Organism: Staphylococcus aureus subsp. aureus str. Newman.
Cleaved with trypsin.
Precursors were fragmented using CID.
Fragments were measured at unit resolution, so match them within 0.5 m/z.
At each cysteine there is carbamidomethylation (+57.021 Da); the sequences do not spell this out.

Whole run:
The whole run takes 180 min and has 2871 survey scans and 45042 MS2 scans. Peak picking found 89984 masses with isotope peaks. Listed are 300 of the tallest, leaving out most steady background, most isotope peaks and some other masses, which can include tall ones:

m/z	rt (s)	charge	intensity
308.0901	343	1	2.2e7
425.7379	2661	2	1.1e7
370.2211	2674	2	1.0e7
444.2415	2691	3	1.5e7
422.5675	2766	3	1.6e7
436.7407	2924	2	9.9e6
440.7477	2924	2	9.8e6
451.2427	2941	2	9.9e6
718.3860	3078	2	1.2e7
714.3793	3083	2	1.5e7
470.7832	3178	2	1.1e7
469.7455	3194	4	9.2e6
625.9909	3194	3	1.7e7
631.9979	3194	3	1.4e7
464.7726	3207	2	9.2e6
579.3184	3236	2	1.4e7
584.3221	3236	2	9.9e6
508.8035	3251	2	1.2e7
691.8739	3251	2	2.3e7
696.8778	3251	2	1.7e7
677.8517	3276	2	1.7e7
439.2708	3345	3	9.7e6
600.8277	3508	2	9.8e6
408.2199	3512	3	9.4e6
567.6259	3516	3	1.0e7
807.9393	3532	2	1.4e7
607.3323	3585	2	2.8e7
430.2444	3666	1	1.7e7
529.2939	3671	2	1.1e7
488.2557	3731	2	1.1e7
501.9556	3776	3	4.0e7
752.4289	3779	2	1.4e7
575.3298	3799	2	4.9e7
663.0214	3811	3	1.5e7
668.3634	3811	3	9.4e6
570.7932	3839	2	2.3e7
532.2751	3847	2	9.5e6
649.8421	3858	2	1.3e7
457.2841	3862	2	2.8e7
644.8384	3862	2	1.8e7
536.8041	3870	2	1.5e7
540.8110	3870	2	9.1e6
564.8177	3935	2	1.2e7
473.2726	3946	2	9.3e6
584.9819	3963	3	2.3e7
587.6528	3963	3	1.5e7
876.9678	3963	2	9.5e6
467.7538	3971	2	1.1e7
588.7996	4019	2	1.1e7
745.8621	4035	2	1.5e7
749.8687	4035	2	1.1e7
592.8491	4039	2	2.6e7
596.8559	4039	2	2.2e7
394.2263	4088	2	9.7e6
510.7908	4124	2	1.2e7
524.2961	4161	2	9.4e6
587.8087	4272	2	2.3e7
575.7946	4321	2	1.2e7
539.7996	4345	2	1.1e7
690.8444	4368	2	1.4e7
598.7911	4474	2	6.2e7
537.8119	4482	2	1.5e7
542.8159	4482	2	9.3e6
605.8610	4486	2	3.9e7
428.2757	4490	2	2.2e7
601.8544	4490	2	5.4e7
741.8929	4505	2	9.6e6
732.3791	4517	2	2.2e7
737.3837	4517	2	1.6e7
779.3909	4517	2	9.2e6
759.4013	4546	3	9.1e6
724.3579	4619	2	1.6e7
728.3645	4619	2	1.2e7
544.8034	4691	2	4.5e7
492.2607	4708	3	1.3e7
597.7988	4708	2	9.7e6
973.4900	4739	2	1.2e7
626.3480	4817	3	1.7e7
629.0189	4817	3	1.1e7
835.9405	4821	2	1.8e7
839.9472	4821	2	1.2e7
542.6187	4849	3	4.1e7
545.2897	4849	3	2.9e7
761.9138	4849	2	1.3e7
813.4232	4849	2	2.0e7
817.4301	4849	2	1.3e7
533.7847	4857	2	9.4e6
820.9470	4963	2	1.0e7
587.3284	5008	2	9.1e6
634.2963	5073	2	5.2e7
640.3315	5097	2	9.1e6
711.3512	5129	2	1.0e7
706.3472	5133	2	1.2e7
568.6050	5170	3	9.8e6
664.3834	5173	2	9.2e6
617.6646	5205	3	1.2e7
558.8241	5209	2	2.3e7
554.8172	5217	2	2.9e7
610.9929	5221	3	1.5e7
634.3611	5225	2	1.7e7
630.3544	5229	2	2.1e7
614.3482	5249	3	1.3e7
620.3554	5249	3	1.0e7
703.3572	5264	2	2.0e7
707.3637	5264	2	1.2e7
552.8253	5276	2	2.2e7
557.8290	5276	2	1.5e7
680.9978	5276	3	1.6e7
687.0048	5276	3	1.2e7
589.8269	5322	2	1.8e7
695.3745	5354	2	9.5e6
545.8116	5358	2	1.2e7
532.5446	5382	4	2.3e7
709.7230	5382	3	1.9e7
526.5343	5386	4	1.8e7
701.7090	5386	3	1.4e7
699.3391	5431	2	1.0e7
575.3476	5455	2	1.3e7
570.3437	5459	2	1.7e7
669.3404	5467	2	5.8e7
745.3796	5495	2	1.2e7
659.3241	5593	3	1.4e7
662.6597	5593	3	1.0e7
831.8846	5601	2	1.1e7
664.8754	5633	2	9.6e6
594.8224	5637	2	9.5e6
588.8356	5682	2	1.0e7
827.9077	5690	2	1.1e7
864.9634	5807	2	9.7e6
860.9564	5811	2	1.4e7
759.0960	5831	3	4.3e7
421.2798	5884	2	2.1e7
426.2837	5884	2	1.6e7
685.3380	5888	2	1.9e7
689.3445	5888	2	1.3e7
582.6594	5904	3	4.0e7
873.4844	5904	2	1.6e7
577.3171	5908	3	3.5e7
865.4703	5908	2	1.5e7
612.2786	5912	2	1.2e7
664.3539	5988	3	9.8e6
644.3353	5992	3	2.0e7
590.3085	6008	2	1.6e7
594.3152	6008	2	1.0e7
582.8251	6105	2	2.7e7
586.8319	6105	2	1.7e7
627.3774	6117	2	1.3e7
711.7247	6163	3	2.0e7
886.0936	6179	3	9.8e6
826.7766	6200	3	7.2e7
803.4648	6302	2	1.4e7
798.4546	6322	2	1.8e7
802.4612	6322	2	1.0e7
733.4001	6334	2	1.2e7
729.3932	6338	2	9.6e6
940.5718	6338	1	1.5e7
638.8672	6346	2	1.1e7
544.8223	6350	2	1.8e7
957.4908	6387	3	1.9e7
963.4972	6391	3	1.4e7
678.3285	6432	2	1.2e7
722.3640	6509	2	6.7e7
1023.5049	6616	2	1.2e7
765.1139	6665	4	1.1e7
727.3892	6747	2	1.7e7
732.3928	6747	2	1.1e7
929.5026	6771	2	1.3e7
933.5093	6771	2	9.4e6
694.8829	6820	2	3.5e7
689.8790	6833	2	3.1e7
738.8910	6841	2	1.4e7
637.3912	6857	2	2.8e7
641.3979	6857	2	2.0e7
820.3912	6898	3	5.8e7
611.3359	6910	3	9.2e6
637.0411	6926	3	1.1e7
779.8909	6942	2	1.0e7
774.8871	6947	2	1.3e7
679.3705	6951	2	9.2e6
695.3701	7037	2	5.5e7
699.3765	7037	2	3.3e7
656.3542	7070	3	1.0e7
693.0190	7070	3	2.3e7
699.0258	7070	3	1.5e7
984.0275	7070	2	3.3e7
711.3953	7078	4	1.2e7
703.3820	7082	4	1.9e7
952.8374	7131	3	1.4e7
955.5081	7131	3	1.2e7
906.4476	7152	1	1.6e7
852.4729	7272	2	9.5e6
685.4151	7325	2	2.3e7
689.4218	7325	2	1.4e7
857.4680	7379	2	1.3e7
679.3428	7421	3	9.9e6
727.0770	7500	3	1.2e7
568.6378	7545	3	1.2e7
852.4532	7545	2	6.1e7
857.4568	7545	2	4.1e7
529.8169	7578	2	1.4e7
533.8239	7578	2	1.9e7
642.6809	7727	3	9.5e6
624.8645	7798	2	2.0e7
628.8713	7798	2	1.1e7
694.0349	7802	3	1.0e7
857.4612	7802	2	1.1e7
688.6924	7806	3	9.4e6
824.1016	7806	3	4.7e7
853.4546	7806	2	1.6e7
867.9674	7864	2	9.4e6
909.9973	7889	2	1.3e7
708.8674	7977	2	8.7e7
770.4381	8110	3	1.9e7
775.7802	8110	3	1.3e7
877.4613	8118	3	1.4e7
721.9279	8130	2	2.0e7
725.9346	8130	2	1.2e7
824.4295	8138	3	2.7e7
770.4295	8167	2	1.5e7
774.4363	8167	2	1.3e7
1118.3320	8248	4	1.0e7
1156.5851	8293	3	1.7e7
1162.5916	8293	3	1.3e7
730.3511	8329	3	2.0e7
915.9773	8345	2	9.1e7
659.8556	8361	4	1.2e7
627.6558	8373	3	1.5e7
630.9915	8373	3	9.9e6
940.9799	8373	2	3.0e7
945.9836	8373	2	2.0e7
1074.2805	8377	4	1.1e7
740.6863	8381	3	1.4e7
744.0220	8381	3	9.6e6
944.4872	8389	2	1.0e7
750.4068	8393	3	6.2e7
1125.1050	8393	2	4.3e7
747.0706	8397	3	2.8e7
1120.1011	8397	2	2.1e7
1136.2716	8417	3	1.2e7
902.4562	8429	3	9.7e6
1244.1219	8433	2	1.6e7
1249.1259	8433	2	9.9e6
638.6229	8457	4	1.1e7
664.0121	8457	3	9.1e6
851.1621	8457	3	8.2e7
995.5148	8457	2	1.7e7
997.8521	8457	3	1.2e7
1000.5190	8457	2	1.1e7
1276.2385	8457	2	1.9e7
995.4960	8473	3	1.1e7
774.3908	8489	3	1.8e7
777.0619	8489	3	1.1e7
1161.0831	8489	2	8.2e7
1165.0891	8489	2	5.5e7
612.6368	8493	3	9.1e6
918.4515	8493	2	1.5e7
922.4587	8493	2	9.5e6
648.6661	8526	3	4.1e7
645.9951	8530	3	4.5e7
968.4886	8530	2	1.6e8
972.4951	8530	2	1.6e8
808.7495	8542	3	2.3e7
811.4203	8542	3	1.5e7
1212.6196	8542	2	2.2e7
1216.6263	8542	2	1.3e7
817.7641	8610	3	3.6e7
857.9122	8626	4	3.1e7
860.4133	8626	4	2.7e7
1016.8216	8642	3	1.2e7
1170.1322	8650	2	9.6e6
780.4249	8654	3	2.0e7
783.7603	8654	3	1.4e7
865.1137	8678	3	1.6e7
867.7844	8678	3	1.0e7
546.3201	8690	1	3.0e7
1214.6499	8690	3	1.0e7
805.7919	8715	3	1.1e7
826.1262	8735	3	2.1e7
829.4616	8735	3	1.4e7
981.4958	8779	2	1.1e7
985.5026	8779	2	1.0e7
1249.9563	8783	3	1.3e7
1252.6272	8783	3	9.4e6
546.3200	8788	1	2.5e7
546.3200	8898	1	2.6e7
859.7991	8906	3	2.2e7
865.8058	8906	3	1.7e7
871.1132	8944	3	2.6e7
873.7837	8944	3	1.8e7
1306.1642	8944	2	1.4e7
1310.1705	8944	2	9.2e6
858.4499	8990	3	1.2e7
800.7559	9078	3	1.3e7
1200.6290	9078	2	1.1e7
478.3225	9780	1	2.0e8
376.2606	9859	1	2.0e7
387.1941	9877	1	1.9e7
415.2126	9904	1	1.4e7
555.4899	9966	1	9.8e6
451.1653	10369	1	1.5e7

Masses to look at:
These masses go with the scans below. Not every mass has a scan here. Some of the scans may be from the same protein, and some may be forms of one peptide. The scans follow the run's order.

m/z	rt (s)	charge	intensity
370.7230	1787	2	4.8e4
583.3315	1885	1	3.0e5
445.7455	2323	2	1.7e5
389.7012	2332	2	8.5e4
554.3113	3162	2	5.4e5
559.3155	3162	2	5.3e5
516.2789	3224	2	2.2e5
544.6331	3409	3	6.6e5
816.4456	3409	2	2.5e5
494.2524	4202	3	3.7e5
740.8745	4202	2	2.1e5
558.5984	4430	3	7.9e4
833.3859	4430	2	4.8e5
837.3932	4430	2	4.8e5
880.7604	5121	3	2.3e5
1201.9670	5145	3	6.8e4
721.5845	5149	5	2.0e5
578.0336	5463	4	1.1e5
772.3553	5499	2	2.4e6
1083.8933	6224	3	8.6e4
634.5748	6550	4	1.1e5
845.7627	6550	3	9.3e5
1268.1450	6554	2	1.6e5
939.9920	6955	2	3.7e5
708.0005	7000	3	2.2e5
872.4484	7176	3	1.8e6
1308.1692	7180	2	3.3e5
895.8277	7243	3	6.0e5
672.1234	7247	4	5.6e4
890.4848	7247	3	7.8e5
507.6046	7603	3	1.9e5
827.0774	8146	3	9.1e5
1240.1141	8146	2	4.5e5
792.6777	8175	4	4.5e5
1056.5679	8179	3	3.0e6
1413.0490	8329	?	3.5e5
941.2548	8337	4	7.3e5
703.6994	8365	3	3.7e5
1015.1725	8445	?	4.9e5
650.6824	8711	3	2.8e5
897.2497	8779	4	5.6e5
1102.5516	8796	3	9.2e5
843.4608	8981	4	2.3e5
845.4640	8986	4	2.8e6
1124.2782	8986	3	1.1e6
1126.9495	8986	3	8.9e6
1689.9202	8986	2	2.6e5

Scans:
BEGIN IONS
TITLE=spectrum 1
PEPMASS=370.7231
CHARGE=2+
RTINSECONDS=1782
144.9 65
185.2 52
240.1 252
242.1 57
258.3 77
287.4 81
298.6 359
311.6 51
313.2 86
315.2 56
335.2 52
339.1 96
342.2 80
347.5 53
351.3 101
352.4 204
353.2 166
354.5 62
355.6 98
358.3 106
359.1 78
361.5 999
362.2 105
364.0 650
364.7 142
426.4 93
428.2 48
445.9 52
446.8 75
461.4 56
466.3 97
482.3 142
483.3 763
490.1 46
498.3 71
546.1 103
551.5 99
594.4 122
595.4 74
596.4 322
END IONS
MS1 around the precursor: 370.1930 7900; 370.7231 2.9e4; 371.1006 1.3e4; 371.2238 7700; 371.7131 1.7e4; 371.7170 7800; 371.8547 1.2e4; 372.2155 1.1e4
Explained peaks: 313.2: y3 +TGK(+8.01) | 426.4: y4 +L | 483.3: y5 +G | 242.1: y5(2+) | 596.4: y6 +I | 298.6: y6(2+) | 342.2: y7(2+) +S | 258.3: b3 +GSI | 315.2: b4 +G | 428.2: b5 +L | 466.3: y5-NH3 | 240.1: b3-H2O | 361.5: parent-H2O(2+)
Candidate: GSIGLTGK(+8.01) (confidence 0.99)

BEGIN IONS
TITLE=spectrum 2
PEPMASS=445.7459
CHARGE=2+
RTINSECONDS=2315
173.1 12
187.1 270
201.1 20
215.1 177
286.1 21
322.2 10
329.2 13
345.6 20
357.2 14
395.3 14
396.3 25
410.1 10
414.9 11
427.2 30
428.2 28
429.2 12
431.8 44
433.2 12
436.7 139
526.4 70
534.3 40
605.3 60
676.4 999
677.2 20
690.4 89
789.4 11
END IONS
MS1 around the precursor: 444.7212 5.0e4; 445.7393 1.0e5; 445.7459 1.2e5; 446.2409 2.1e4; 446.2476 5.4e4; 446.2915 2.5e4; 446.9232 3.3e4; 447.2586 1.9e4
Explained peaks: 605.3: y5 | 676.4: y6 +A | 215.1: b2 +TL | 286.1: b3 +A | 526.4: b5-H2O | 187.1: a2 | 436.7: parent-H2O(2+)
Candidate: TLAEEVTK (confidence 0.99)

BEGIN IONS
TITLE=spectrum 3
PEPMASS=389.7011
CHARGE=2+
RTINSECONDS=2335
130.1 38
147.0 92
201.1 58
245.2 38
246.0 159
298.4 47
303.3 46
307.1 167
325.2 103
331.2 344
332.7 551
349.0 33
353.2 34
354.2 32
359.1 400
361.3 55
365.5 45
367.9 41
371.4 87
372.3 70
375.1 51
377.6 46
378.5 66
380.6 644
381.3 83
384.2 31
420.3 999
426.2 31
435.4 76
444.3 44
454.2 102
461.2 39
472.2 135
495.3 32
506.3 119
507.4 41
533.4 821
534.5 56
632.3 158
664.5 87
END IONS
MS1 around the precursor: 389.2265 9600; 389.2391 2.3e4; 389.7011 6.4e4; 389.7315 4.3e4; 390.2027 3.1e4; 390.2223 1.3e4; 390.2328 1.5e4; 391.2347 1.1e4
Explained peaks: 147.0: y1 +K | 307.1: y2 +C | 420.3: y3 +L | 533.4: y4 +I | 664.5: y5 +M | 332.7: y5(2+) | 361.3: y6(2+) +G | 246.0: b3 +GGM | 359.1: b4 +I | 472.2: b5 +L | 632.3: b6 +C | 130.1: y1-NH3 | 454.2: b5-H2O | 444.3: a5 | 380.6: parent-H2O(2+) | 534.5: y4 isotope
Candidate: GGMILCK (confidence 0.99)

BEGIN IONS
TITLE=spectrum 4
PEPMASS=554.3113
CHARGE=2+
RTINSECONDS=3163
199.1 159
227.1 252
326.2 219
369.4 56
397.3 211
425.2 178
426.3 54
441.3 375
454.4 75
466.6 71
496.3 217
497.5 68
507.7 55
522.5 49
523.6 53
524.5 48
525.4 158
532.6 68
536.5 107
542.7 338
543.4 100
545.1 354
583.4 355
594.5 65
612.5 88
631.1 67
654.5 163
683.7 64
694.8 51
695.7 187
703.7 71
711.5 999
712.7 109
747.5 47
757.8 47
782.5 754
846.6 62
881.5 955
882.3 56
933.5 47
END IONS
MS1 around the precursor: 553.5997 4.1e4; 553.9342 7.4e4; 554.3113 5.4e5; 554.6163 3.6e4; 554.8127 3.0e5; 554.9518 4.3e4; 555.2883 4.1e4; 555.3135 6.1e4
Explained peaks: 425.2: y3 +YSR | 496.3: y4 +A | 583.4: y5 +S | 654.5: y6 +A | 711.5: y7 +G | 782.5: y8 +A | 881.5: y9 +V | 441.3: y9(2+) | 227.1: b2 +LI | 326.2: b3 +V | 397.3: b4 +A | 454.4: b5 +G | 525.4: b6 +A | 612.5: b7 +S | 846.6: b9 +AY | 933.5: b10 +S | 594.5: b7-H2O | 369.4: a4 | 545.1: parent-H2O(2+) | 426.3: y3 isotope | 712.7: y7 isotope
Candidate: LIVAGASAYSR (confidence 0.99)

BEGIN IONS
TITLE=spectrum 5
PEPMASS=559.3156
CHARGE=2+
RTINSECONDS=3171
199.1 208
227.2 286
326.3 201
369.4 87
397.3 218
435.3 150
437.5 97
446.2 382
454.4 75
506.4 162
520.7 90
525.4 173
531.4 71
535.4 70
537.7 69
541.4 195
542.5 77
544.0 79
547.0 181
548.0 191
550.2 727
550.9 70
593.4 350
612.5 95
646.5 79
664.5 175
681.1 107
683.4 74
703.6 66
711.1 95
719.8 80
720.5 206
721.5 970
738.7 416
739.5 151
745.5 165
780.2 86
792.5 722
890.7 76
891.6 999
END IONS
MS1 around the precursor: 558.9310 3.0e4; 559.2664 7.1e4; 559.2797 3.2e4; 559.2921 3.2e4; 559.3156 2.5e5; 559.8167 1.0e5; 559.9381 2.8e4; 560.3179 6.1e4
Compared with scan 4, the neutral mass is about 10.01 Da heavier. The peaks in common include scan 4's b2, b3, b5, b6 and b7. Moved by the same mass: that scan's y3 to 435.3, y4 to 506.4, y5 to 593.4, y6 to 664.5, y7 to 721.5.
Explained peaks: 435.3: y3 +YSR(+10.01) | 506.4: y4 +A | 593.4: y5 +S | 664.5: y6 +A | 721.5: y7 +G | 792.5: y8 +A | 891.6: y9 +V | 446.2: y9(2+) | 227.2: b2 +LI | 326.3: b3 +V | 454.4: b5 +AG | 525.4: b6 +A | 612.5: b7 +S | 683.4: b8 +A | 646.5: y6-H2O | 199.1: a2 | 369.4: a4 | 550.2: parent-H2O(2+)
Candidate: LIVAGASAYSR(+10.01) (confidence 0.99)

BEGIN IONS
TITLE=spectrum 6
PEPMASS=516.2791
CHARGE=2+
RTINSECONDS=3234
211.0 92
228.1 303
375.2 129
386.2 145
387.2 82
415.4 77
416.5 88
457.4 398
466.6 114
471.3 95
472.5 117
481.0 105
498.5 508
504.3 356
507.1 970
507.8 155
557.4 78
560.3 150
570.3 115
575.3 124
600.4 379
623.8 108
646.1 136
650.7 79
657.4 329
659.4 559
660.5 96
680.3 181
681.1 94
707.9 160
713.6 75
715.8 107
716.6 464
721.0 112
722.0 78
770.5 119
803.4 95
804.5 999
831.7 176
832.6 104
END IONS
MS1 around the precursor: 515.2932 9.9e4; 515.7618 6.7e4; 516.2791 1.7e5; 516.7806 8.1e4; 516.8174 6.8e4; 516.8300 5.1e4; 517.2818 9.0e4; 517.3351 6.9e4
Explained peaks: 386.2: y3 +SNR(+10.01) | 457.4: y4 +A | 570.3: y5 +I | 657.4: y6 +S | 804.5: y7 +F | 228.1: b2 +VQ | 375.2: b3 +F | 575.3: b5 +SI | 211.0: b2-NH3 | 557.4: b5-H2O | 507.1: parent-H2O(2+)
Candidate: VQFSIASNR(+10.01) (confidence 0.99)

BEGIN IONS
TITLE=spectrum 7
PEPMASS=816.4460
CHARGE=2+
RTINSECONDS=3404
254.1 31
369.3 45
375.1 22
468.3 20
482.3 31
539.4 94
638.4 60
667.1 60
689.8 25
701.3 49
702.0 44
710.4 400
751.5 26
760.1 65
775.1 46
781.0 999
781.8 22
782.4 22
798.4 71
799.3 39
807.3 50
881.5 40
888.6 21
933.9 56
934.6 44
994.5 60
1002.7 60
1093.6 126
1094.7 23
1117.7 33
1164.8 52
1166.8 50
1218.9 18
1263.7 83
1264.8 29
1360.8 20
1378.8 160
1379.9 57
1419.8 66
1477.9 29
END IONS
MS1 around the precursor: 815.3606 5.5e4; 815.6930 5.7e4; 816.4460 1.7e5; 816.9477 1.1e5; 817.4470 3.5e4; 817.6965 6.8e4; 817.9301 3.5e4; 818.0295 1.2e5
Explained peaks: 254.1: y2 +VK(+8.01) | 369.3: y3 +D | 468.3: y4 +V | 539.4: y5 +A | 638.4: y6 +V | 751.5: y7 +L | 888.6: y8 +H | 1002.7: y9 +N | 1117.7: y10 +D | 667.1: y13(2+) +GGT | 1419.8: y14 +S | 710.4: y14(2+) | 760.1: y15(2+) +V | 881.5: b9 | 994.5: b10 +L | 1093.6: b11 +V | 1263.7: b13 +AV | 1378.8: b14 +D | 1477.9: b15 +V | 1360.8: b14-H2O | 1094.7: b11 isotope | 1264.8: b13 isotope | 1379.9: b14 isotope
Candidate: IVSGGTDNHLVAVDVK(+8.01) (confidence 0.99)

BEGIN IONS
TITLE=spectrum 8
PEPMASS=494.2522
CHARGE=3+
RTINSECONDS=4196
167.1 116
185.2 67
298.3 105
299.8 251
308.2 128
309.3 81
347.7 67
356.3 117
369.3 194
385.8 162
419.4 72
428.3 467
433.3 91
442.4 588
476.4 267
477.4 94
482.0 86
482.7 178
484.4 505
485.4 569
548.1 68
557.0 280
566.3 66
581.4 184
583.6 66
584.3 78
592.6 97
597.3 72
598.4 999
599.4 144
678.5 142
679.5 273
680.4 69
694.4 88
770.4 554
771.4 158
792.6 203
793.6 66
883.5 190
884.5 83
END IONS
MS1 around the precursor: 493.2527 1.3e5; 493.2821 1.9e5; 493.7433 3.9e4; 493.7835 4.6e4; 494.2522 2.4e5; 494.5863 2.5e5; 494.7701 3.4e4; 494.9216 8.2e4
Explained peaks: 185.2: y1 +R(+10.01) | 298.3: y2 +I | 369.3: y3 +A | 484.4: y4 +D | 598.4: y5 +N | 299.8: y5(2+) | 356.3: y6(2+) +L | 584.3: b5 | 770.4: b7 +DA | 385.8: b7(2+) | 883.5: b8 +L | 442.4: b8(2+) | 557.0: b10(2+) +ND | 592.6: b11(2+) +A | 167.1: y1-H2O | 581.4: y5-NH3 | 694.4: y6-NH3 | 566.3: b5-H2O | 433.3: b8-H2O(2+) | 599.4: y5 isotope | 771.4: b7 isotope | 884.5: b8 isotope
Candidate: FIHGEDALNDAIR(+10.01) (confidence 0.99)

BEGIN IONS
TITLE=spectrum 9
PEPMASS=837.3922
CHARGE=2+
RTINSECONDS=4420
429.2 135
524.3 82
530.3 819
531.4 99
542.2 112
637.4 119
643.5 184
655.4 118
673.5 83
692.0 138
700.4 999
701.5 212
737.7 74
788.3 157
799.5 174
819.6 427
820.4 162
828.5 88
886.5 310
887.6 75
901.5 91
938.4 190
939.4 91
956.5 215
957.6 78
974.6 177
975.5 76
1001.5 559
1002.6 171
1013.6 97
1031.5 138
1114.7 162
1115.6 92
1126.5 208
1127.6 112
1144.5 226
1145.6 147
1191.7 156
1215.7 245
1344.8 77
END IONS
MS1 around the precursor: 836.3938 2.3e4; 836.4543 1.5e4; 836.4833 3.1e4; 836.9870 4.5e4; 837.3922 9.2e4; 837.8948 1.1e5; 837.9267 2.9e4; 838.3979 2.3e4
Explained peaks: 429.2: y3 +CNK(+8.01) | 530.3: y4 +T | 643.5: y5 +I | 700.4: y6 +G | 799.5: y7 +V | 886.5: y8 +S | 1001.5: y9 +D | 1114.7: y10 +L | 1215.7: y11 +T | 1344.8: y12 +E | 737.7: y13(2+) +E | 788.3: b7 | 974.6: b9 +SV | 1031.5: b10 +G | 1144.5: b11 +I | 542.2: b5-H2O | 655.4: b6-H2O | 956.5: b9-H2O | 1126.5: b11-H2O | 828.5: parent-H2O(2+) | 531.4: y4 isotope | 701.5: y6 isotope | 887.6: y8 isotope | 957.6: b9-H2O isotope | 975.5: b9 isotope | 1002.6: y9 isotope | 1115.6: y10 isotope | 1127.6: b11-H2O isotope | 1145.6: b11 isotope
Candidate: EAEETLDSVGITCNK(+8.01) (confidence 0.99)

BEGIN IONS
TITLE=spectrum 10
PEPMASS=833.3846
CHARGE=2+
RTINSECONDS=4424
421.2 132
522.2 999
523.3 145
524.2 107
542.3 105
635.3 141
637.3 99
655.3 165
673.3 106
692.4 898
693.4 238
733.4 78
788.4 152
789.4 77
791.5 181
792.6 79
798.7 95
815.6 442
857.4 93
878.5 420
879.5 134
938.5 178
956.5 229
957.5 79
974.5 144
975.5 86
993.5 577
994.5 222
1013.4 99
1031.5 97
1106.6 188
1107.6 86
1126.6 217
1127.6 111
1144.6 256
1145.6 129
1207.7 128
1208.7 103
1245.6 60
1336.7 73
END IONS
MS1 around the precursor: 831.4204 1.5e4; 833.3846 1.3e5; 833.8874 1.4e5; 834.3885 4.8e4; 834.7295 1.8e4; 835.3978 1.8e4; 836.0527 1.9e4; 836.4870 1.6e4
Compared with scan 9, this peptide measures about 8.02 Da lighter. The peaks in common include scan 9's b7, b9, b10 and b11. Moved by the same mass: that scan's y3 to 421.2, y4 to 522.2, y5 to 635.3, y6 to 692.4, y7 to 791.5.
Explained peaks: 421.2: y3 +CNK | 522.2: y4 +T | 635.3: y5 +I | 692.4: y6 +G | 791.5: y7 +V | 878.5: y8 +S | 993.5: y9 +D | 1106.6: y10 +L | 1207.7: y11 +T | 1336.7: y12 +E | 733.4: y13(2+) +E | 673.3: b6 | 788.4: b7 +D | 974.5: b9 +SV | 1031.5: b10 +G | 1144.6: b11 +I | 1245.6: b12 +T | 542.3: b5-H2O | 655.3: b6-H2O | 857.4: b8-H2O | 956.5: b9-H2O | 1013.4: b10-H2O | 1126.6: b11-H2O | 523.3: y4 isotope | 693.4: y6 isotope | 789.4: b7 isotope | 792.6: y7 isotope | 879.5: y8 isotope | 957.5: b9-H2O isotope | 975.5: b9 isotope | 994.5: y9 isotope | 1107.6: y10 isotope | 1127.6: b11-H2O isotope | 1145.6: b11 isotope | 1208.7: y11 isotope
Candidate: EAEETLDSVGITCNK (confidence 0.99)

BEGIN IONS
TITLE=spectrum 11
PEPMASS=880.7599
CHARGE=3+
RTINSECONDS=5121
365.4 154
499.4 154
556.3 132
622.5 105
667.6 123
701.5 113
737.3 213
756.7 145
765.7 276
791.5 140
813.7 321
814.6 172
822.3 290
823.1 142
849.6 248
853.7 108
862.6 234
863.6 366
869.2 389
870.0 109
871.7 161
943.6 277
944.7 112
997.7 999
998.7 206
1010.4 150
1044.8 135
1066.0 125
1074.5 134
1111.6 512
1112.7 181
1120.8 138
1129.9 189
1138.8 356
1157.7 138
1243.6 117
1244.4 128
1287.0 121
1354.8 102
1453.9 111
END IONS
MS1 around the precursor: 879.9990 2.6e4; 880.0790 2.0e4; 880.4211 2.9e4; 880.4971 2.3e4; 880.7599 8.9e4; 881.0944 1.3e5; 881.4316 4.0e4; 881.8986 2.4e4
Explained peaks: 365.4: y3 +PLK(+8.01) | 622.5: y5 +EQ | 997.7: y8 +PYD | 499.4: y8(2+) | 1111.6: y9 +N | 1354.8: y11 +NE | 849.6: y14(2+) +TLE | 667.6: b7 | 1157.7: b11 | 765.7: b14(2+) +ENE | 1010.4: b18(2+) | 1074.5: b19(2+) +E | 1138.8: b20(2+) +Q | 1243.6: b22(2+) +PL | 813.7: b15-H2O(2+) | 822.3: b15(2+) or y21-H2O(3+) | 943.6: b9 or b17-H2O(2+) | 998.7: y8 isotope | 1112.7: y9 isotope
Candidate: TGK(+8.01)AEGDYITLENENPYDEQPLK(+8.01) (confidence 0.99)

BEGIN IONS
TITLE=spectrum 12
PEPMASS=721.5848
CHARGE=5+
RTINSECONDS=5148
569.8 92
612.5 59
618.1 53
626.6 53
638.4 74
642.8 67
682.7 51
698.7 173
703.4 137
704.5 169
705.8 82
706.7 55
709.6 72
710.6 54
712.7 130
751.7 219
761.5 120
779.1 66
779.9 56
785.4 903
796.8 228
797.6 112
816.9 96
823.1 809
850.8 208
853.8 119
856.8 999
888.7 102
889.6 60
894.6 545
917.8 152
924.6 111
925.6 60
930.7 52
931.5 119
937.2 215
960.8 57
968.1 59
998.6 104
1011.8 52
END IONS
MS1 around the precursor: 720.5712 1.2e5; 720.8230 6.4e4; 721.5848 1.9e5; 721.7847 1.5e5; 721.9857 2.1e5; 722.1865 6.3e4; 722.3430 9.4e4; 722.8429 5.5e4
Explained peaks: 704.5: y12(2+) | 761.5: y13(2+) +N | 917.8: y17(2+) | 968.1: y18(2+) +T | 1011.8: y19(2+) +S | 751.7: y21(3+) +DD | 785.4: y22(3+) +T | 823.1: y23(3+) +L | 856.8: y24(3+) +T | 894.6: y25(3+) +I | 937.2: y26(3+) +Q | 924.6: b8 | 569.8: b10(2+) +IT | 925.6: b8 isotope
Candidate: MK(+8.01)DTQLAQITLTDDSTGAIANPIHLSTAYK(+8.01)HPK(+8.01) (confidence 0.99)

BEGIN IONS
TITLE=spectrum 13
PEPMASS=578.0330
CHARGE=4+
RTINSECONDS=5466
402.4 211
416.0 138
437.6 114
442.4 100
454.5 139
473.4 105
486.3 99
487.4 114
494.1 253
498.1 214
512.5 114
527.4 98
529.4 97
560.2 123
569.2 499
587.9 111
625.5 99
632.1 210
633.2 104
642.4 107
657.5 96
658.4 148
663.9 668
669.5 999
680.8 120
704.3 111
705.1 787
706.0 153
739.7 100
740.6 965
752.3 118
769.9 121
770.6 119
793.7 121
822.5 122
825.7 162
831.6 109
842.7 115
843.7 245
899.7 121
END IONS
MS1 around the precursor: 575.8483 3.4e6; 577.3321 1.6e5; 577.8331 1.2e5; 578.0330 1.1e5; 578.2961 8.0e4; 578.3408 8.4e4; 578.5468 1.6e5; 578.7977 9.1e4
Explained peaks: 625.5: y5 | 632.1: y12(2+) | 705.1: y13(2+) +F | 769.9: y14(2+) +E | 843.7: y15(2+) +F | 899.7: b16(2+)
Candidate: QMHNIFEFGTDHGAVLVNNR(+10.01) (confidence 0.99)

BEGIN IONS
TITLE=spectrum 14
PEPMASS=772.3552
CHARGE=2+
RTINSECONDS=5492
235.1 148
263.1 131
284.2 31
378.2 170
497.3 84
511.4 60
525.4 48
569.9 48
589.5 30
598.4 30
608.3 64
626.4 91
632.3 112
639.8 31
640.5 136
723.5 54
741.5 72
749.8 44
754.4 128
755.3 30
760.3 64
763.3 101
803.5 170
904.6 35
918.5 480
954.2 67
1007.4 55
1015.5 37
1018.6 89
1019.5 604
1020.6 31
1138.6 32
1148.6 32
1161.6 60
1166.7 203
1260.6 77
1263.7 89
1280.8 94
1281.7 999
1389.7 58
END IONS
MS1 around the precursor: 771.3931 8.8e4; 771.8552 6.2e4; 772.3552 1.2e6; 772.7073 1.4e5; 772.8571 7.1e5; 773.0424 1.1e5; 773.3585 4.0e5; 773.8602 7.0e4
Explained peaks: 284.2: y2 +EK(+8.01) | 511.4: y4 +QV | 640.5: y5 +E | 803.5: y6 +Y | 918.5: y7 +D | 1019.5: y8 +T | 1166.7: y9 +F | 1281.7: y10 +D | 263.1: b2 +YV | 378.2: b3 +D | 525.4: b4 +F | 626.4: b5 +T | 741.5: b6 +D | 904.6: b7 +Y | 1161.6: b9 +EQ | 1260.6: b10 +V | 1389.7: b11 +E | 1148.6: y9-H2O | 1263.7: y10-H2O | 632.3: y10-H2O(2+) | 608.3: b5-H2O | 723.5: b6-H2O | 1015.5: b8-H2O | 235.1: a2 | 497.3: a4 | 598.4: a5 | 763.3: parent-H2O(2+) | 1020.6: y8 isotope
Candidate: YVDFTDYEQVEK(+8.01) (confidence 0.99)

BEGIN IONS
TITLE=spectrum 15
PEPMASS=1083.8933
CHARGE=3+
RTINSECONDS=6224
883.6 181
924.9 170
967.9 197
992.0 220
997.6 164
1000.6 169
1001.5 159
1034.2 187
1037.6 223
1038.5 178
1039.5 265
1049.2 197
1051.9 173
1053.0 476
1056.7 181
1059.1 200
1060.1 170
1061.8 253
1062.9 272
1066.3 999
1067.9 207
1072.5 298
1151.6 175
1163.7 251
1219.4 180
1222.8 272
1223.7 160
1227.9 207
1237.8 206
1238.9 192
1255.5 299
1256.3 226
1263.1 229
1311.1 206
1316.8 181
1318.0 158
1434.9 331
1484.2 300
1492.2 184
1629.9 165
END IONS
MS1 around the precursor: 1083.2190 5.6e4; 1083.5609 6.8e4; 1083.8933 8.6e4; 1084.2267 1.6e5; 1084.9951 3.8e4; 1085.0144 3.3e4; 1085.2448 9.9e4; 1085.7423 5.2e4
Explained peaks: 1037.6: y9 | 1151.6: y10 +N | 1222.8: y11 +A | 992.0: y19(2+) | 1255.5: y24(2+) | 1484.2: y28(2+) | 1038.5: y9 isotope | 1223.7: y11 isotope
Candidate: M(+15.99)K(+8.01)DTQLAQITLTDDSTGAIANPIHLSTAYK(+8.01) (confidence 0.60)

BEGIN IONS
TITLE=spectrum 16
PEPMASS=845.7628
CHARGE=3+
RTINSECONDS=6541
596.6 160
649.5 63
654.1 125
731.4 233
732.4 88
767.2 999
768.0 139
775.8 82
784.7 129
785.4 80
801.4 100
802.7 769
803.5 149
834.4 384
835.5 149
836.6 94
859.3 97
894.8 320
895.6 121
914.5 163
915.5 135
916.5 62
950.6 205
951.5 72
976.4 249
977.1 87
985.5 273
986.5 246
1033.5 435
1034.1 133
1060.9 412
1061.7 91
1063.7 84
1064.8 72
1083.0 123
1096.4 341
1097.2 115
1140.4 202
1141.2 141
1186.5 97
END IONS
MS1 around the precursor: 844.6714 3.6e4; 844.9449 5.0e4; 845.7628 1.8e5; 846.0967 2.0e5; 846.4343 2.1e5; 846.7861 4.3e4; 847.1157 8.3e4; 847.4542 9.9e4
Explained peaks: 649.5: y5 | 950.6: y8 +DGE | 1063.7: y9 +I | 654.1: y11(2+) +DK | 767.2: y13(2+) +PE | 802.7: y14(2+) +A | 859.3: y15(2+) +L | 894.8: y16(2+) +A | 976.4: y17(2+) +Y | 1033.5: y18(2+) +N | 1083.0: y19(2+) +V | 1140.4: y20(2+) +D | 801.4: b7-H2O | 914.5: b8-H2O | 985.5: b9-H2O | 951.5: y8 isotope | 1064.8: y9 isotope
Candidate: QQDVNYALAPEDKIDGEFTIIR (confidence 0.99)

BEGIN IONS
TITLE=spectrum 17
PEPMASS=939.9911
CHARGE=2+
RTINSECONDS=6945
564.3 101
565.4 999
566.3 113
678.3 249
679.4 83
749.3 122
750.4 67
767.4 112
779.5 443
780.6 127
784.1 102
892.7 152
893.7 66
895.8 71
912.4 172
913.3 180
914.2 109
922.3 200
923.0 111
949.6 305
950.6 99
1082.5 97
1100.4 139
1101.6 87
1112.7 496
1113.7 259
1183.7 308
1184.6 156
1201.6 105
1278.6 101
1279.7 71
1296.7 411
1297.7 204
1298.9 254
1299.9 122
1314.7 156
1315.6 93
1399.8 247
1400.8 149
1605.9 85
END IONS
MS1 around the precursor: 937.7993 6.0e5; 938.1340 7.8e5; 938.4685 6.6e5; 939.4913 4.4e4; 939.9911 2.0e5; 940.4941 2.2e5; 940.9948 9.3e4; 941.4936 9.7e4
Explained peaks: 565.4: y5 | 779.5: y7 +TI | 892.7: y8 +L | 949.6: y9 +G | 1112.7: y10 +Y | 1183.7: y11 +A | 1298.9: y12 +D | 1399.8: y13 +T | 767.4: b7 | 1100.4: b10 +YGL | 1201.6: b11 +T | 1314.7: b12 +I | 784.1: y15-H2O(2+) | 564.3: b5-NH3 | 678.3: b6-H2O | 749.3: b7-H2O | 912.4: b8-H2O | 913.3: b8-NH3 | 1082.5: b10-H2O | 1296.7: b12-H2O | 566.3: y5 isotope | 679.4: b6-H2O isotope | 780.6: y7 isotope | 893.7: y8 isotope | 914.2: b8-NH3 isotope | 950.6: y9 isotope | 1101.6: b10 isotope | 1113.7: y10 isotope | 1184.6: y11 isotope | 1297.7: b12-H2O isotope | 1299.9: y12 isotope | 1315.6: b12 isotope | 1400.8: y13 isotope
Candidate: MYGQTDAYGLTIPLVTK(+8.01) (confidence 0.99)

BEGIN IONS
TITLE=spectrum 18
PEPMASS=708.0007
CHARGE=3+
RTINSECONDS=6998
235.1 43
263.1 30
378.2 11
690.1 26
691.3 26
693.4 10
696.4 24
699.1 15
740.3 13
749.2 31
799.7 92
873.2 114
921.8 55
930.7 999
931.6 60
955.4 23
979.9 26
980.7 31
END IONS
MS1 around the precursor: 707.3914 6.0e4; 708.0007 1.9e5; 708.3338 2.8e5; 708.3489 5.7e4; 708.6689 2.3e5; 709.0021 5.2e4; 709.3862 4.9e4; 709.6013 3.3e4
Explained peaks: 691.3: y11(2+) | 749.2: y12(2+) +D | 799.7: y13(2+) +T | 873.2: y14(2+) +F | 263.1: b2 +YV | 378.2: b3 +D | 235.1: a2 | 930.7: y15(2+) or b15(2+)
Candidate: YVDFTDYEQVEKEITDK (confidence 0.90)

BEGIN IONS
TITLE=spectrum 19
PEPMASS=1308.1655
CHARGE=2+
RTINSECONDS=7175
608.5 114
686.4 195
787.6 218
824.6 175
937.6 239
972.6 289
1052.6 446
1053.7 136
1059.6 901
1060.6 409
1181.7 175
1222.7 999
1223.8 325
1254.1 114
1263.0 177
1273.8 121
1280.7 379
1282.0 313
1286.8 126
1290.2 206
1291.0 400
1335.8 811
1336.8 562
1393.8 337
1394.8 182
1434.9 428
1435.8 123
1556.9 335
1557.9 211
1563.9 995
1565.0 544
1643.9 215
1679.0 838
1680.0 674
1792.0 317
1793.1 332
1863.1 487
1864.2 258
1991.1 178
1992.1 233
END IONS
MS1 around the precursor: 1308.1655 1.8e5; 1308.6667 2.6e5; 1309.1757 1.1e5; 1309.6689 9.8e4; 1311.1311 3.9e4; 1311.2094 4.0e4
Explained peaks: 686.4: y6 | 787.6: y7 +T | 972.6: y9 +GQ | 1059.6: y10 +S | 1222.7: y11 +Y | 1335.8: y12 +L | 1434.9: y13 +V | 1563.9: y14 +E | 1679.0: y15 +D | 1792.0: y16 +I | 1863.1: y17 +A | 1991.1: y18 +Q | 824.6: b7 | 937.6: b8 +I | 1052.6: b9 +D | 1181.7: b10 +E | 1280.7: b11 +V | 1393.8: b12 +L | 1556.9: b13 +Y | 1643.9: b14 +S | 608.5: b5-NH3 | 1053.7: b9 isotope | 1060.6: y10 isotope | 1223.8: y11 isotope | 1336.8: y12 isotope | 1394.8: b12 isotope | 1435.8: y13 isotope | 1557.9: b13 isotope | 1565.0: y14 isotope | 1680.0: y15 isotope | 1793.1: y16 isotope | 1864.2: y17 isotope | 1992.1: y18 isotope
Candidate: K(+8.01)CQSLQAIDEVLYSGQTGMLSLR(+10.01) (confidence 0.99)

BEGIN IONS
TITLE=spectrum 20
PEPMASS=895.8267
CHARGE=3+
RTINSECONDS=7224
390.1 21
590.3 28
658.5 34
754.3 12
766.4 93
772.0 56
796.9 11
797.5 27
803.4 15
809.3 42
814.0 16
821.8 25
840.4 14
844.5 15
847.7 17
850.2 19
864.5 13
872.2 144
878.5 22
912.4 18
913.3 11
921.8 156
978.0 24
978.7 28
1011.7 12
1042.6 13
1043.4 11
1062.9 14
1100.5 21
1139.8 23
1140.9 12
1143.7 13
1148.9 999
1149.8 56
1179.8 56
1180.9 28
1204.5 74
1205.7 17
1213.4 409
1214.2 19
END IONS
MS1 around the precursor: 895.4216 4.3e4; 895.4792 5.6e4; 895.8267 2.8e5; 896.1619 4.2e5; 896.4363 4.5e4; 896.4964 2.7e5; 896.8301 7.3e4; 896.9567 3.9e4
Explained peaks: 797.5: y7 | 1179.8: y11 | 590.3: y11(2+) | 658.5: y12(2+) +K(+8.01) | 772.0: y14(2+) +NI | 821.8: y15(2+) +V | 872.2: y16(2+) +T | 921.8: y17(2+) +V | 978.0: y18(2+) +I | 1100.5: y20(2+) +DE | 1148.9: y21(2+) +P | 766.4: y21(3+) | 1213.4: y22(2+) +E | 809.3: y22(3+) | 390.1: b3 +FIE | 1139.8: y21-H2O(2+) | 878.5: b16-H2O(2+) | 1180.9: y11 isotope
Candidate: FIEPDEIVTVNIK(+8.01)PAVDQSVQSLK(+8.01) (confidence 0.99)

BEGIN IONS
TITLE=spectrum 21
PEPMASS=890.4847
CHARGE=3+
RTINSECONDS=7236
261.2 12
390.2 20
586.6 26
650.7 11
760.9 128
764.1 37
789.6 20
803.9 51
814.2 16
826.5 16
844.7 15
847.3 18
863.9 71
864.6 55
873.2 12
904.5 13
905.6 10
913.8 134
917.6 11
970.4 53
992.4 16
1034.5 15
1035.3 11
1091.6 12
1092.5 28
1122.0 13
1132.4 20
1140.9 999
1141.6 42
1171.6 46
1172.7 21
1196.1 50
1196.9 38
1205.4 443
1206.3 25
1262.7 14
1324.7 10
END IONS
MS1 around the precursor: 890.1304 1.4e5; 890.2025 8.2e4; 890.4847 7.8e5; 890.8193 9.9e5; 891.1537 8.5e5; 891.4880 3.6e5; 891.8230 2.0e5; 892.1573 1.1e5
Relative to scan 20, this peptide measures about 16.03 Da lighter. Recurring here: scan 20's b3. Shifted by that mass, divided by the ion's charge: that scan's y14(2+) to 764.1, y16(2+) to 863.9, y17(2+) to 913.8, y18(2+) to 970.4, y20(2+) to 1092.5.
Explained peaks: 1171.6: y11 | 586.6: y11(2+) | 764.1: y14(2+) +NIK | 863.9: y16(2+) +TV | 913.8: y17(2+) +V | 970.4: y18(2+) +I | 1092.5: y20(2+) +DE | 1140.9: y21(2+) +P | 760.9: y21(3+) | 1205.4: y22(2+) +E | 803.9: y22(3+) | 390.2: b3 +FIE | 1196.1: y22-H2O(2+) | 1172.7: y11 isotope
Candidate: FIEPDEIVTVNIKPAVDQSVQSLK (confidence 0.99)

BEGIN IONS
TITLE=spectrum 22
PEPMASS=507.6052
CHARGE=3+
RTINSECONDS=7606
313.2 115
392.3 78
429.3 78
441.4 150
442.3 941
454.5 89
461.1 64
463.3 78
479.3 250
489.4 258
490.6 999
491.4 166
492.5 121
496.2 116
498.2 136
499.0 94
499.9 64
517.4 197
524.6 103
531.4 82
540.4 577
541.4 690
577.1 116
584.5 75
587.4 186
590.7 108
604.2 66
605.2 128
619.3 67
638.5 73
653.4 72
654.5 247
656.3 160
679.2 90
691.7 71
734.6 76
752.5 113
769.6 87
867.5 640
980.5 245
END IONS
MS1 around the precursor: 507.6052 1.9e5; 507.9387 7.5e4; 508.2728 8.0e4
Explained peaks: -
Candidate: unidentified

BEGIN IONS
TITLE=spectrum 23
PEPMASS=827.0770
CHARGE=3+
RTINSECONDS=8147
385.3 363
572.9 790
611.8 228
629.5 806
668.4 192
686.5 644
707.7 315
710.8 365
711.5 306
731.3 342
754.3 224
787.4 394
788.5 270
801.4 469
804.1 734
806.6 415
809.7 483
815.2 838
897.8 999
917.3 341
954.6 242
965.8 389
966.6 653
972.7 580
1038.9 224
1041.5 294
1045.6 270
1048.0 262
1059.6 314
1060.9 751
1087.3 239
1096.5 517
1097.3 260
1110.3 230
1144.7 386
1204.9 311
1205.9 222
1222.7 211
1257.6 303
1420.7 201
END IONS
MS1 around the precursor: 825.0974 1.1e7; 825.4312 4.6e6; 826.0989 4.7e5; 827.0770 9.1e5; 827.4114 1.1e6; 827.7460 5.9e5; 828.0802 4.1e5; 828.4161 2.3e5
Compared with scan 19, this peptide measures about 136.11 Da lighter. Recurring here: that scan's y6, y7, y9, y10 and y11. Shifted by that mass: that scan's b8 to 801.4 (b7 here), b10 to 1045.6 (b9 here), b11 to 1144.7 (b10 here), b12 to 1257.6 (b11 here), b13 to 1420.7 (b12 here).
Explained peaks: 385.3: y3 +SLR(+10.01) | 629.5: y5 +ML | 686.5: y6 +G | 787.4: y7 +T | 972.7: y9 +GQ | 1059.6: y10 +S | 1222.7: y11 +Y | 611.8: y11(2+) | 1096.5: y20(2+) | 801.4: b7 | 1045.6: b9 +DE | 1144.7: b10 +V | 1257.6: b11 +L | 1420.7: b12 +Y | 710.8: b12(2+) | 754.3: b13(2+) +S | 897.8: b16(2+) +GQT | 1048.0: b19(2+) +GML | 954.6: y9-H2O | 1041.5: y10-H2O | 1087.3: y20-H2O(2+) | 668.4: y12(2+) or y6-H2O
Candidate: CQSLQAIDEVLYSGQTGMLSLR(+10.01) (confidence 0.99)

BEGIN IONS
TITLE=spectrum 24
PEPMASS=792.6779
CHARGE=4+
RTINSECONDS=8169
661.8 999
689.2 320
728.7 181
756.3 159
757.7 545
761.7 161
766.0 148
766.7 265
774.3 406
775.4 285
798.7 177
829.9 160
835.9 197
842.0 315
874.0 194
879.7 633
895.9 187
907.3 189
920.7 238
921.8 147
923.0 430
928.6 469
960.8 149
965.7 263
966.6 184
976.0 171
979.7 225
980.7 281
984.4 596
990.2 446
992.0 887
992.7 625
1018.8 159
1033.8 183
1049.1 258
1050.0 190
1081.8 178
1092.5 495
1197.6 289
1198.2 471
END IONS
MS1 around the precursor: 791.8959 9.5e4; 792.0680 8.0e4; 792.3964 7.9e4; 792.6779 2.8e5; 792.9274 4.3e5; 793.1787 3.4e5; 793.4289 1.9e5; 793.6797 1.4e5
Explained peaks: 992.0: y16(2+) | 661.8: y16(3+) | 1049.1: y17(2+) +N | 1092.5: y18(2+) +S | 842.0: y21(3+) +EPI | 928.6: y23(3+) +FI | 990.2: y25(3+) +AL | 774.3: b7 | 984.4: b9 +PI | 756.3: b7-H2O | 879.7: y14(2+) or y22(3+) | 1197.6: y20(2+) or y9-NH3
Candidate: TVALFIEPISNPQMIAIDVK(+8.01)PYYQLCK(+8.01) (confidence 0.90)

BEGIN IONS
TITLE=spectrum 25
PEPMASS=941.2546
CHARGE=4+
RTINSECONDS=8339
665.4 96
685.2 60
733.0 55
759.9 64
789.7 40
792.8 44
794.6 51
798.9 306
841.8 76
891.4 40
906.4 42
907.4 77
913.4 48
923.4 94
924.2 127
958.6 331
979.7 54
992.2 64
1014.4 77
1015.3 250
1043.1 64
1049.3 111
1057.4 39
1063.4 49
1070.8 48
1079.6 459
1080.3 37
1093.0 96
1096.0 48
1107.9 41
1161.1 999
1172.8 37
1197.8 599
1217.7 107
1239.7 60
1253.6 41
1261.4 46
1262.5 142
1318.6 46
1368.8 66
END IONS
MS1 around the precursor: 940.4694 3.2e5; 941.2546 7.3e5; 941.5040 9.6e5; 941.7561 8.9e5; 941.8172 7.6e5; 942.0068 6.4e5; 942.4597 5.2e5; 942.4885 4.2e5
Against scan 24, the neutral mass is about 594.31 Da heavier. The peaks in common include scan 24's y16(2+) and y17(2+). Moved by the same mass: that scan's b7 to 1368.8 (b12 here).
Explained peaks: 665.4: y10(2+) | 992.2: y16(2+) | 1049.3: y17(2+) +N | 1093.0: y18(2+) +S | 1197.8: y20(2+) +PI | 798.9: y20(3+) | 1262.5: y21(2+) +E | 1239.7: b11 | 1368.8: b12 +E | 685.2: b12(2+)
Candidate: EITDK(+8.01)TVALFIEPISNPQMIAIDVK(+8.01)PYYQLCK(+8.01) (confidence 0.90)

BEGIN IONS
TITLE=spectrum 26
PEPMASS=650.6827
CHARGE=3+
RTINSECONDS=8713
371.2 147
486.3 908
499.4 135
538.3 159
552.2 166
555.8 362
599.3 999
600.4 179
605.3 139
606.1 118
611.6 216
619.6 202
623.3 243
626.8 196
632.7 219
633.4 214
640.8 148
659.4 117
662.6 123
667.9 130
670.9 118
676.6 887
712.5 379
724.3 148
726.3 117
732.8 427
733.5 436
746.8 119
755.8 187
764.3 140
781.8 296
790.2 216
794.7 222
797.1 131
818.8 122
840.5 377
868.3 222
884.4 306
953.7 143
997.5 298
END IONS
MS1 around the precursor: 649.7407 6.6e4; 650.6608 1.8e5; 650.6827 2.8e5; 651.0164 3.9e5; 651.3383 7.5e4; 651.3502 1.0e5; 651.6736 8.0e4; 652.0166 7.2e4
Explained peaks: 371.2: y3 +EGR(+10.01) | 486.3: y4 +D | 599.3: y5 +L | 712.5: y6 +I | 840.5: y7 +Q | 953.7: y8 +L | 884.4: b8 | 997.5: b9 +L | 499.4: b9(2+) | 555.8: b10(2+) +L | 676.6: b12(2+) +QI | 732.8: b13(2+) +L | 600.4: y5 isotope
Candidate: AHTDVFNVLLQILDEGR(+10.01) (confidence 0.99)

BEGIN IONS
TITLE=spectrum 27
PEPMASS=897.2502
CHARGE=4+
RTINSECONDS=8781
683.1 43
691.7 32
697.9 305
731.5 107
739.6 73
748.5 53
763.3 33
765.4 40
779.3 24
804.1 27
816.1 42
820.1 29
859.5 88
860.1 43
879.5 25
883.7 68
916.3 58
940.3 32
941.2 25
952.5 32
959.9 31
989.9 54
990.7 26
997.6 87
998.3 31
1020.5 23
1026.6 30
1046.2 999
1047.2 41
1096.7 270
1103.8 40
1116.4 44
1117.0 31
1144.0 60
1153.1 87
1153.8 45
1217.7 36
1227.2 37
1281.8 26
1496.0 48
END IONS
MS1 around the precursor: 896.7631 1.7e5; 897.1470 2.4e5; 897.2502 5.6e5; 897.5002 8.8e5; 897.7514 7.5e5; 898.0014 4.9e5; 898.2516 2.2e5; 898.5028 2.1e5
Explained peaks: 765.4: y15(2+) | 816.1: y16(2+) +T | 916.3: y18(2+) +LS | 997.6: y19(2+) +Y | 1046.2: y20(2+) +P | 1096.7: y21(2+) +T | 731.5: y21(3+) | 1153.1: y22(2+) +L | 1281.8: b12 | 748.5: b14(2+) +LT | 697.9: y20(3+) or b13(2+) | 859.5: y17(2+) or y8-NH3
Candidate: AK(+8.01)GLLSIIDNTFLTPYLSTPLAEGADIVLHSATK(+8.01) (confidence 0.90)

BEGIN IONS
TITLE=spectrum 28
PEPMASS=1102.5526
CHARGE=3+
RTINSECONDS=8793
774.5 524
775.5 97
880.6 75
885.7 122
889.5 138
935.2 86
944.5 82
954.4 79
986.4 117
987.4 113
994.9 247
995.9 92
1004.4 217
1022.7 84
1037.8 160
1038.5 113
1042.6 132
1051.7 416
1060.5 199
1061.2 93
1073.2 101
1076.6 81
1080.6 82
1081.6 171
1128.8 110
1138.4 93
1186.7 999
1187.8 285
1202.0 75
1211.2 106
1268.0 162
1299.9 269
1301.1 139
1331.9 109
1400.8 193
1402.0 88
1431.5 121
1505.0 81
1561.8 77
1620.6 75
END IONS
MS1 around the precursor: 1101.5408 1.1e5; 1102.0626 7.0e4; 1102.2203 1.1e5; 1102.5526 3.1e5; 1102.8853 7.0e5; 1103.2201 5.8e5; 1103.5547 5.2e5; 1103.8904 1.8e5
Explained peaks: 774.5: y6 | 889.5: y7 +D | 1186.7: y10 +SPI | 1299.9: y11 +L | 1400.8: y12 +T | 1211.2: y21(2+) | 1268.0: y22(2+) +L | 1331.9: y23(2+) +Q | 1431.5: y25(2+) +AQ | 1060.5: b19(2+) | 1505.0: b27(2+) | 1081.6: y9-H2O | 1202.0: y21-H2O(2+) | 880.6: b15-H2O(2+) | 944.5: b17-H2O(2+) | 994.9: b18-H2O(2+) | 1051.7: b19-H2O(2+) | 775.5: y6 isotope | 1187.8: y10 isotope
Candidate: DESLAQQLFDFHNMTGATLSPIDSYLLLR(+10.01) (confidence 0.90)

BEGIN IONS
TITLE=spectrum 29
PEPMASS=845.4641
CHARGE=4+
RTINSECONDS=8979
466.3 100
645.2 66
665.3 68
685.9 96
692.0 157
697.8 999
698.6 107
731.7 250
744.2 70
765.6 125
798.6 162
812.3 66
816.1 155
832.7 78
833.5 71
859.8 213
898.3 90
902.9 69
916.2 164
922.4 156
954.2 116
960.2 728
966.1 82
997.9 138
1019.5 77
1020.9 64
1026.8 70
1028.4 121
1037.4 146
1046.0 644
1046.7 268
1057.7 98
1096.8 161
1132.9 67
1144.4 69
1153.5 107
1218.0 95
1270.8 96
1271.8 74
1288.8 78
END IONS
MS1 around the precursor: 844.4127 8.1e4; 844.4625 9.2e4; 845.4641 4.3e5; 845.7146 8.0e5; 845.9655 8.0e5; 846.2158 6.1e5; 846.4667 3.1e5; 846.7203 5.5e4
Compared with scan 27, the neutral mass is about 207.14 Da lighter. Recurring here: that scan's y15(2+), y16(2+), y18(2+), y20(2+), y21(2+), y21(3+) and y22(2+).
Explained peaks: 765.6: y15(2+) | 816.1: y16(2+) +T | 859.8: y17(2+) +S | 916.2: y18(2+) +L | 1046.0: y20(2+) +PY | 697.8: y20(3+) | 1096.8: y21(2+) +T | 731.7: y21(3+) | 1153.5: y22(2+) +L | 966.1: y27(3+) | 1288.8: b12 | 1144.4: y22-H2O(2+) | 960.2: y27-H2O(3+) | 466.3: b5-H2O | 1270.8: b12-H2O | 997.9: y19(2+) or y28-H2O(3+) | 1271.8: b12-H2O isotope
Candidate: GLLSIIDNTFLTPYLSTPLAEGADIVLHSATK(+8.01) (confidence 0.90)

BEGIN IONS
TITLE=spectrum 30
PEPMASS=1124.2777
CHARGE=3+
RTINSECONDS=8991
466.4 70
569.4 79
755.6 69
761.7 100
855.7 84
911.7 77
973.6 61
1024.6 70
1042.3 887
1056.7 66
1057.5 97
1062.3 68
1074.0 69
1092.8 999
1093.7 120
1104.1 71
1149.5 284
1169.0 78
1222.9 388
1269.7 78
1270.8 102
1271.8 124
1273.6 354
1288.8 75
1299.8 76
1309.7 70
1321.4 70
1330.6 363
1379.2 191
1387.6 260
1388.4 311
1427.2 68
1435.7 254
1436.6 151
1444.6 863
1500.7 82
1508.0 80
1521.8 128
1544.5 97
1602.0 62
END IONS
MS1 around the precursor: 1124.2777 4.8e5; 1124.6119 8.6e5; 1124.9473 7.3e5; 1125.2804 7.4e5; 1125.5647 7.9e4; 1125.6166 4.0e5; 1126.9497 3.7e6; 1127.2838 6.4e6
Relative to scan 29, this peptide measures about 8.02 Da lighter. Shared peaks include scan 29's b12. Moved by the same mass, divided by the ion's charge: scan 29's y15(2+) to 761.7, y17(2+) to 855.7, y20(2+) to 1042.3, y21(2+) to 1092.8, y22(2+) to 1149.5.
Explained peaks: 755.6: y7 | 1521.8: y15 | 761.7: y15(2+) | 855.7: y17(2+) +ST | 1042.3: y20(2+) +PYL | 1092.8: y21(2+) +T | 1149.5: y22(2+) +L | 1222.9: y23(2+) +F | 1273.6: y24(2+) +T | 1330.6: y25(2+) +N | 1387.6: y26(2+) +D | 1444.6: y27(2+) +I | 1500.7: y28(2+) +I | 1544.5: y29(2+) +S | 1288.8: b12 | 1321.4: y25-H2O(2+) | 466.4: b5-H2O | 1056.7: b10-H2O | 1270.8: b12-H2O | 1271.8: b12-NH3 | 1299.8: b25-H2O(2+) | 569.4: a6 | 1057.5: b10-NH3 or b20-H2O(2+) | 1379.2: y26-NH3(2+) or y26-H2O(2+) | 1435.7: y27-H2O(2+) or y27-NH3(2+)
Candidate: GLLSIIDNTFLTPYLSTPLAEGADIVLHSATK (confidence 0.90)

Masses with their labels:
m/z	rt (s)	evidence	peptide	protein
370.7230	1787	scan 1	GSIGLTGK(+8.01)	glyA
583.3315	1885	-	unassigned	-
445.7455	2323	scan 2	TLAEEVTK	tyrS
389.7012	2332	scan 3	GGMILCK	glyA
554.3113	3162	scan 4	LIVAGASAYSR	glyA
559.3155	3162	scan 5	LIVAGASAYSR(+10.01)	glyA
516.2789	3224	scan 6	VQFSIASNR(+10.01)	nadE
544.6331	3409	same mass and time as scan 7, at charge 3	IVSGGTDNHLVAVDVK(+8.01)	glyA
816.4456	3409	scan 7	IVSGGTDNHLVAVDVK(+8.01)	glyA
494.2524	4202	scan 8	FIHGEDALNDAIR(+10.01)	tyrS
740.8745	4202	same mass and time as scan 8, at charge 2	FIHGEDALNDAIR(+10.01)	tyrS
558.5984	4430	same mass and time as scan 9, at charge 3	EAEETLDSVGITCNK(+8.01)	glyA
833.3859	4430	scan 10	EAEETLDSVGITCNK	glyA
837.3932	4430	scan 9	EAEETLDSVGITCNK(+8.01)	glyA
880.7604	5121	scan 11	TGK(+8.01)AEGDYITLENENPYDEQPLK(+8.01)	nadE
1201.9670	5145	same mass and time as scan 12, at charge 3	MK(+8.01)DTQLAQITLTDDSTGAIANPIHLSTAYK(+8.01)HPK(+8.01)	homocysteine desulfhydrase (A0A0H3KEB2)
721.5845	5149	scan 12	MK(+8.01)DTQLAQITLTDDSTGAIANPIHLSTAYK(+8.01)HPK(+8.01)	homocysteine desulfhydrase (A0A0H3KEB2)
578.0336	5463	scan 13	QMHNIFEFGTDHGAVLVNNR(+10.01)	tyrS
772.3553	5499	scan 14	YVDFTDYEQVEK(+8.01)	homocysteine desulfhydrase (A0A0H3KEB2)
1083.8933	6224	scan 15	M(+15.99)K(+8.01)DTQLAQITLTDDSTGAIANPIHLSTAYK(+8.01) (uncertain)	homocysteine desulfhydrase (A0A0H3KEB2), if the peptide is right
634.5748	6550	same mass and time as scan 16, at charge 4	QQDVNYALAPEDKIDGEFTIIR	tyrS
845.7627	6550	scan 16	QQDVNYALAPEDKIDGEFTIIR	tyrS
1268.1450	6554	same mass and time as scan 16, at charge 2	QQDVNYALAPEDKIDGEFTIIR	tyrS
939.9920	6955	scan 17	MYGQTDAYGLTIPLVTK(+8.01)	tyrS
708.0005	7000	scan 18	YVDFTDYEQVEKEITDK	homocysteine desulfhydrase (A0A0H3KEB2)
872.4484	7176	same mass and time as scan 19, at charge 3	K(+8.01)CQSLQAIDEVLYSGQTGMLSLR(+10.01)	homocysteine desulfhydrase (A0A0H3KEB2)
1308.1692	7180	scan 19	K(+8.01)CQSLQAIDEVLYSGQTGMLSLR(+10.01)	homocysteine desulfhydrase (A0A0H3KEB2)
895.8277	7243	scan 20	FIEPDEIVTVNIK(+8.01)PAVDQSVQSLK(+8.01)	nadE
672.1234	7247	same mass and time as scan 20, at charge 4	FIEPDEIVTVNIK(+8.01)PAVDQSVQSLK(+8.01)	nadE
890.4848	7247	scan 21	FIEPDEIVTVNIKPAVDQSVQSLK	nadE
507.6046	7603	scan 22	unassigned	-
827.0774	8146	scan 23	CQSLQAIDEVLYSGQTGMLSLR(+10.01)	homocysteine desulfhydrase (A0A0H3KEB2)
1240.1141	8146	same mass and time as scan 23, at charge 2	CQSLQAIDEVLYSGQTGMLSLR(+10.01)	homocysteine desulfhydrase (A0A0H3KEB2)
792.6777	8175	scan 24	TVALFIEPISNPQMIAIDVK(+8.01)PYYQLCK(+8.01)	homocysteine desulfhydrase (A0A0H3KEB2)
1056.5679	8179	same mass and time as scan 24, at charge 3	TVALFIEPISNPQMIAIDVK(+8.01)PYYQLCK(+8.01)	homocysteine desulfhydrase (A0A0H3KEB2)
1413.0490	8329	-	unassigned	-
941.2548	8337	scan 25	EITDK(+8.01)TVALFIEPISNPQMIAIDVK(+8.01)PYYQLCK(+8.01)	homocysteine desulfhydrase (A0A0H3KEB2)
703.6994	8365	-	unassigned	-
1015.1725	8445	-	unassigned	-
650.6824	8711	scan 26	AHTDVFNVLLQILDEGR(+10.01)	clpB
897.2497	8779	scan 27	AK(+8.01)GLLSIIDNTFLTPYLSTPLAEGADIVLHSATK(+8.01)	homocysteine desulfhydrase (A0A0H3KEB2)
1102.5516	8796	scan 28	DESLAQQLFDFHNMTGATLSPIDSYLLLR(+10.01)	homocysteine desulfhydrase (A0A0H3KEB2)
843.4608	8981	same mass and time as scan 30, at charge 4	GLLSIIDNTFLTPYLSTPLAEGADIVLHSATK	homocysteine desulfhydrase (A0A0H3KEB2)
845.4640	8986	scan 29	GLLSIIDNTFLTPYLSTPLAEGADIVLHSATK(+8.01)	homocysteine desulfhydrase (A0A0H3KEB2)
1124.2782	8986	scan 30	GLLSIIDNTFLTPYLSTPLAEGADIVLHSATK	homocysteine desulfhydrase (A0A0H3KEB2)
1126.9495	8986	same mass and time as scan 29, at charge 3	GLLSIIDNTFLTPYLSTPLAEGADIVLHSATK(+8.01)	homocysteine desulfhydrase (A0A0H3KEB2)
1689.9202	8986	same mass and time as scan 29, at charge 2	GLLSIIDNTFLTPYLSTPLAEGADIVLHSATK(+8.01)	homocysteine desulfhydrase (A0A0H3KEB2)

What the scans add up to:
- Scans 1, 3, 4, 5, 7, 9 and 10: 5 peptides of Serine hydroxymethyltransferase (glyA, A6QIV7). These scans cover residues 166-176, 233-239 and 303-341 of its 412 residues.
- Scans 2, 8, 13, 16 and 17: 5 peptides of Tyrosine--tRNA ligase (tyrS, A6QHR2). These scans cover residues 106-125, 210-226, 298-318 and 387-408 of its 420 residues.
- Scans 6, 11, 20 and 21: 3 peptides of NH(3)-dependent NAD(+) synthetase (nadE, A0A380EL27). These scans cover residues 272-294, 487-510 and 532-540 of its 661 residues.
- Scans 12, 14, 18, 19, 23, 24, 25, 27, 28, 29 and 30: 10 peptides of homocysteine desulfhydrase (NWMN_0351, A0A0H3KEB2). These scans cover residues 1-33, 116-193, 210-238 and 260-282 of its 367 residues. Scan 15 may belong here too.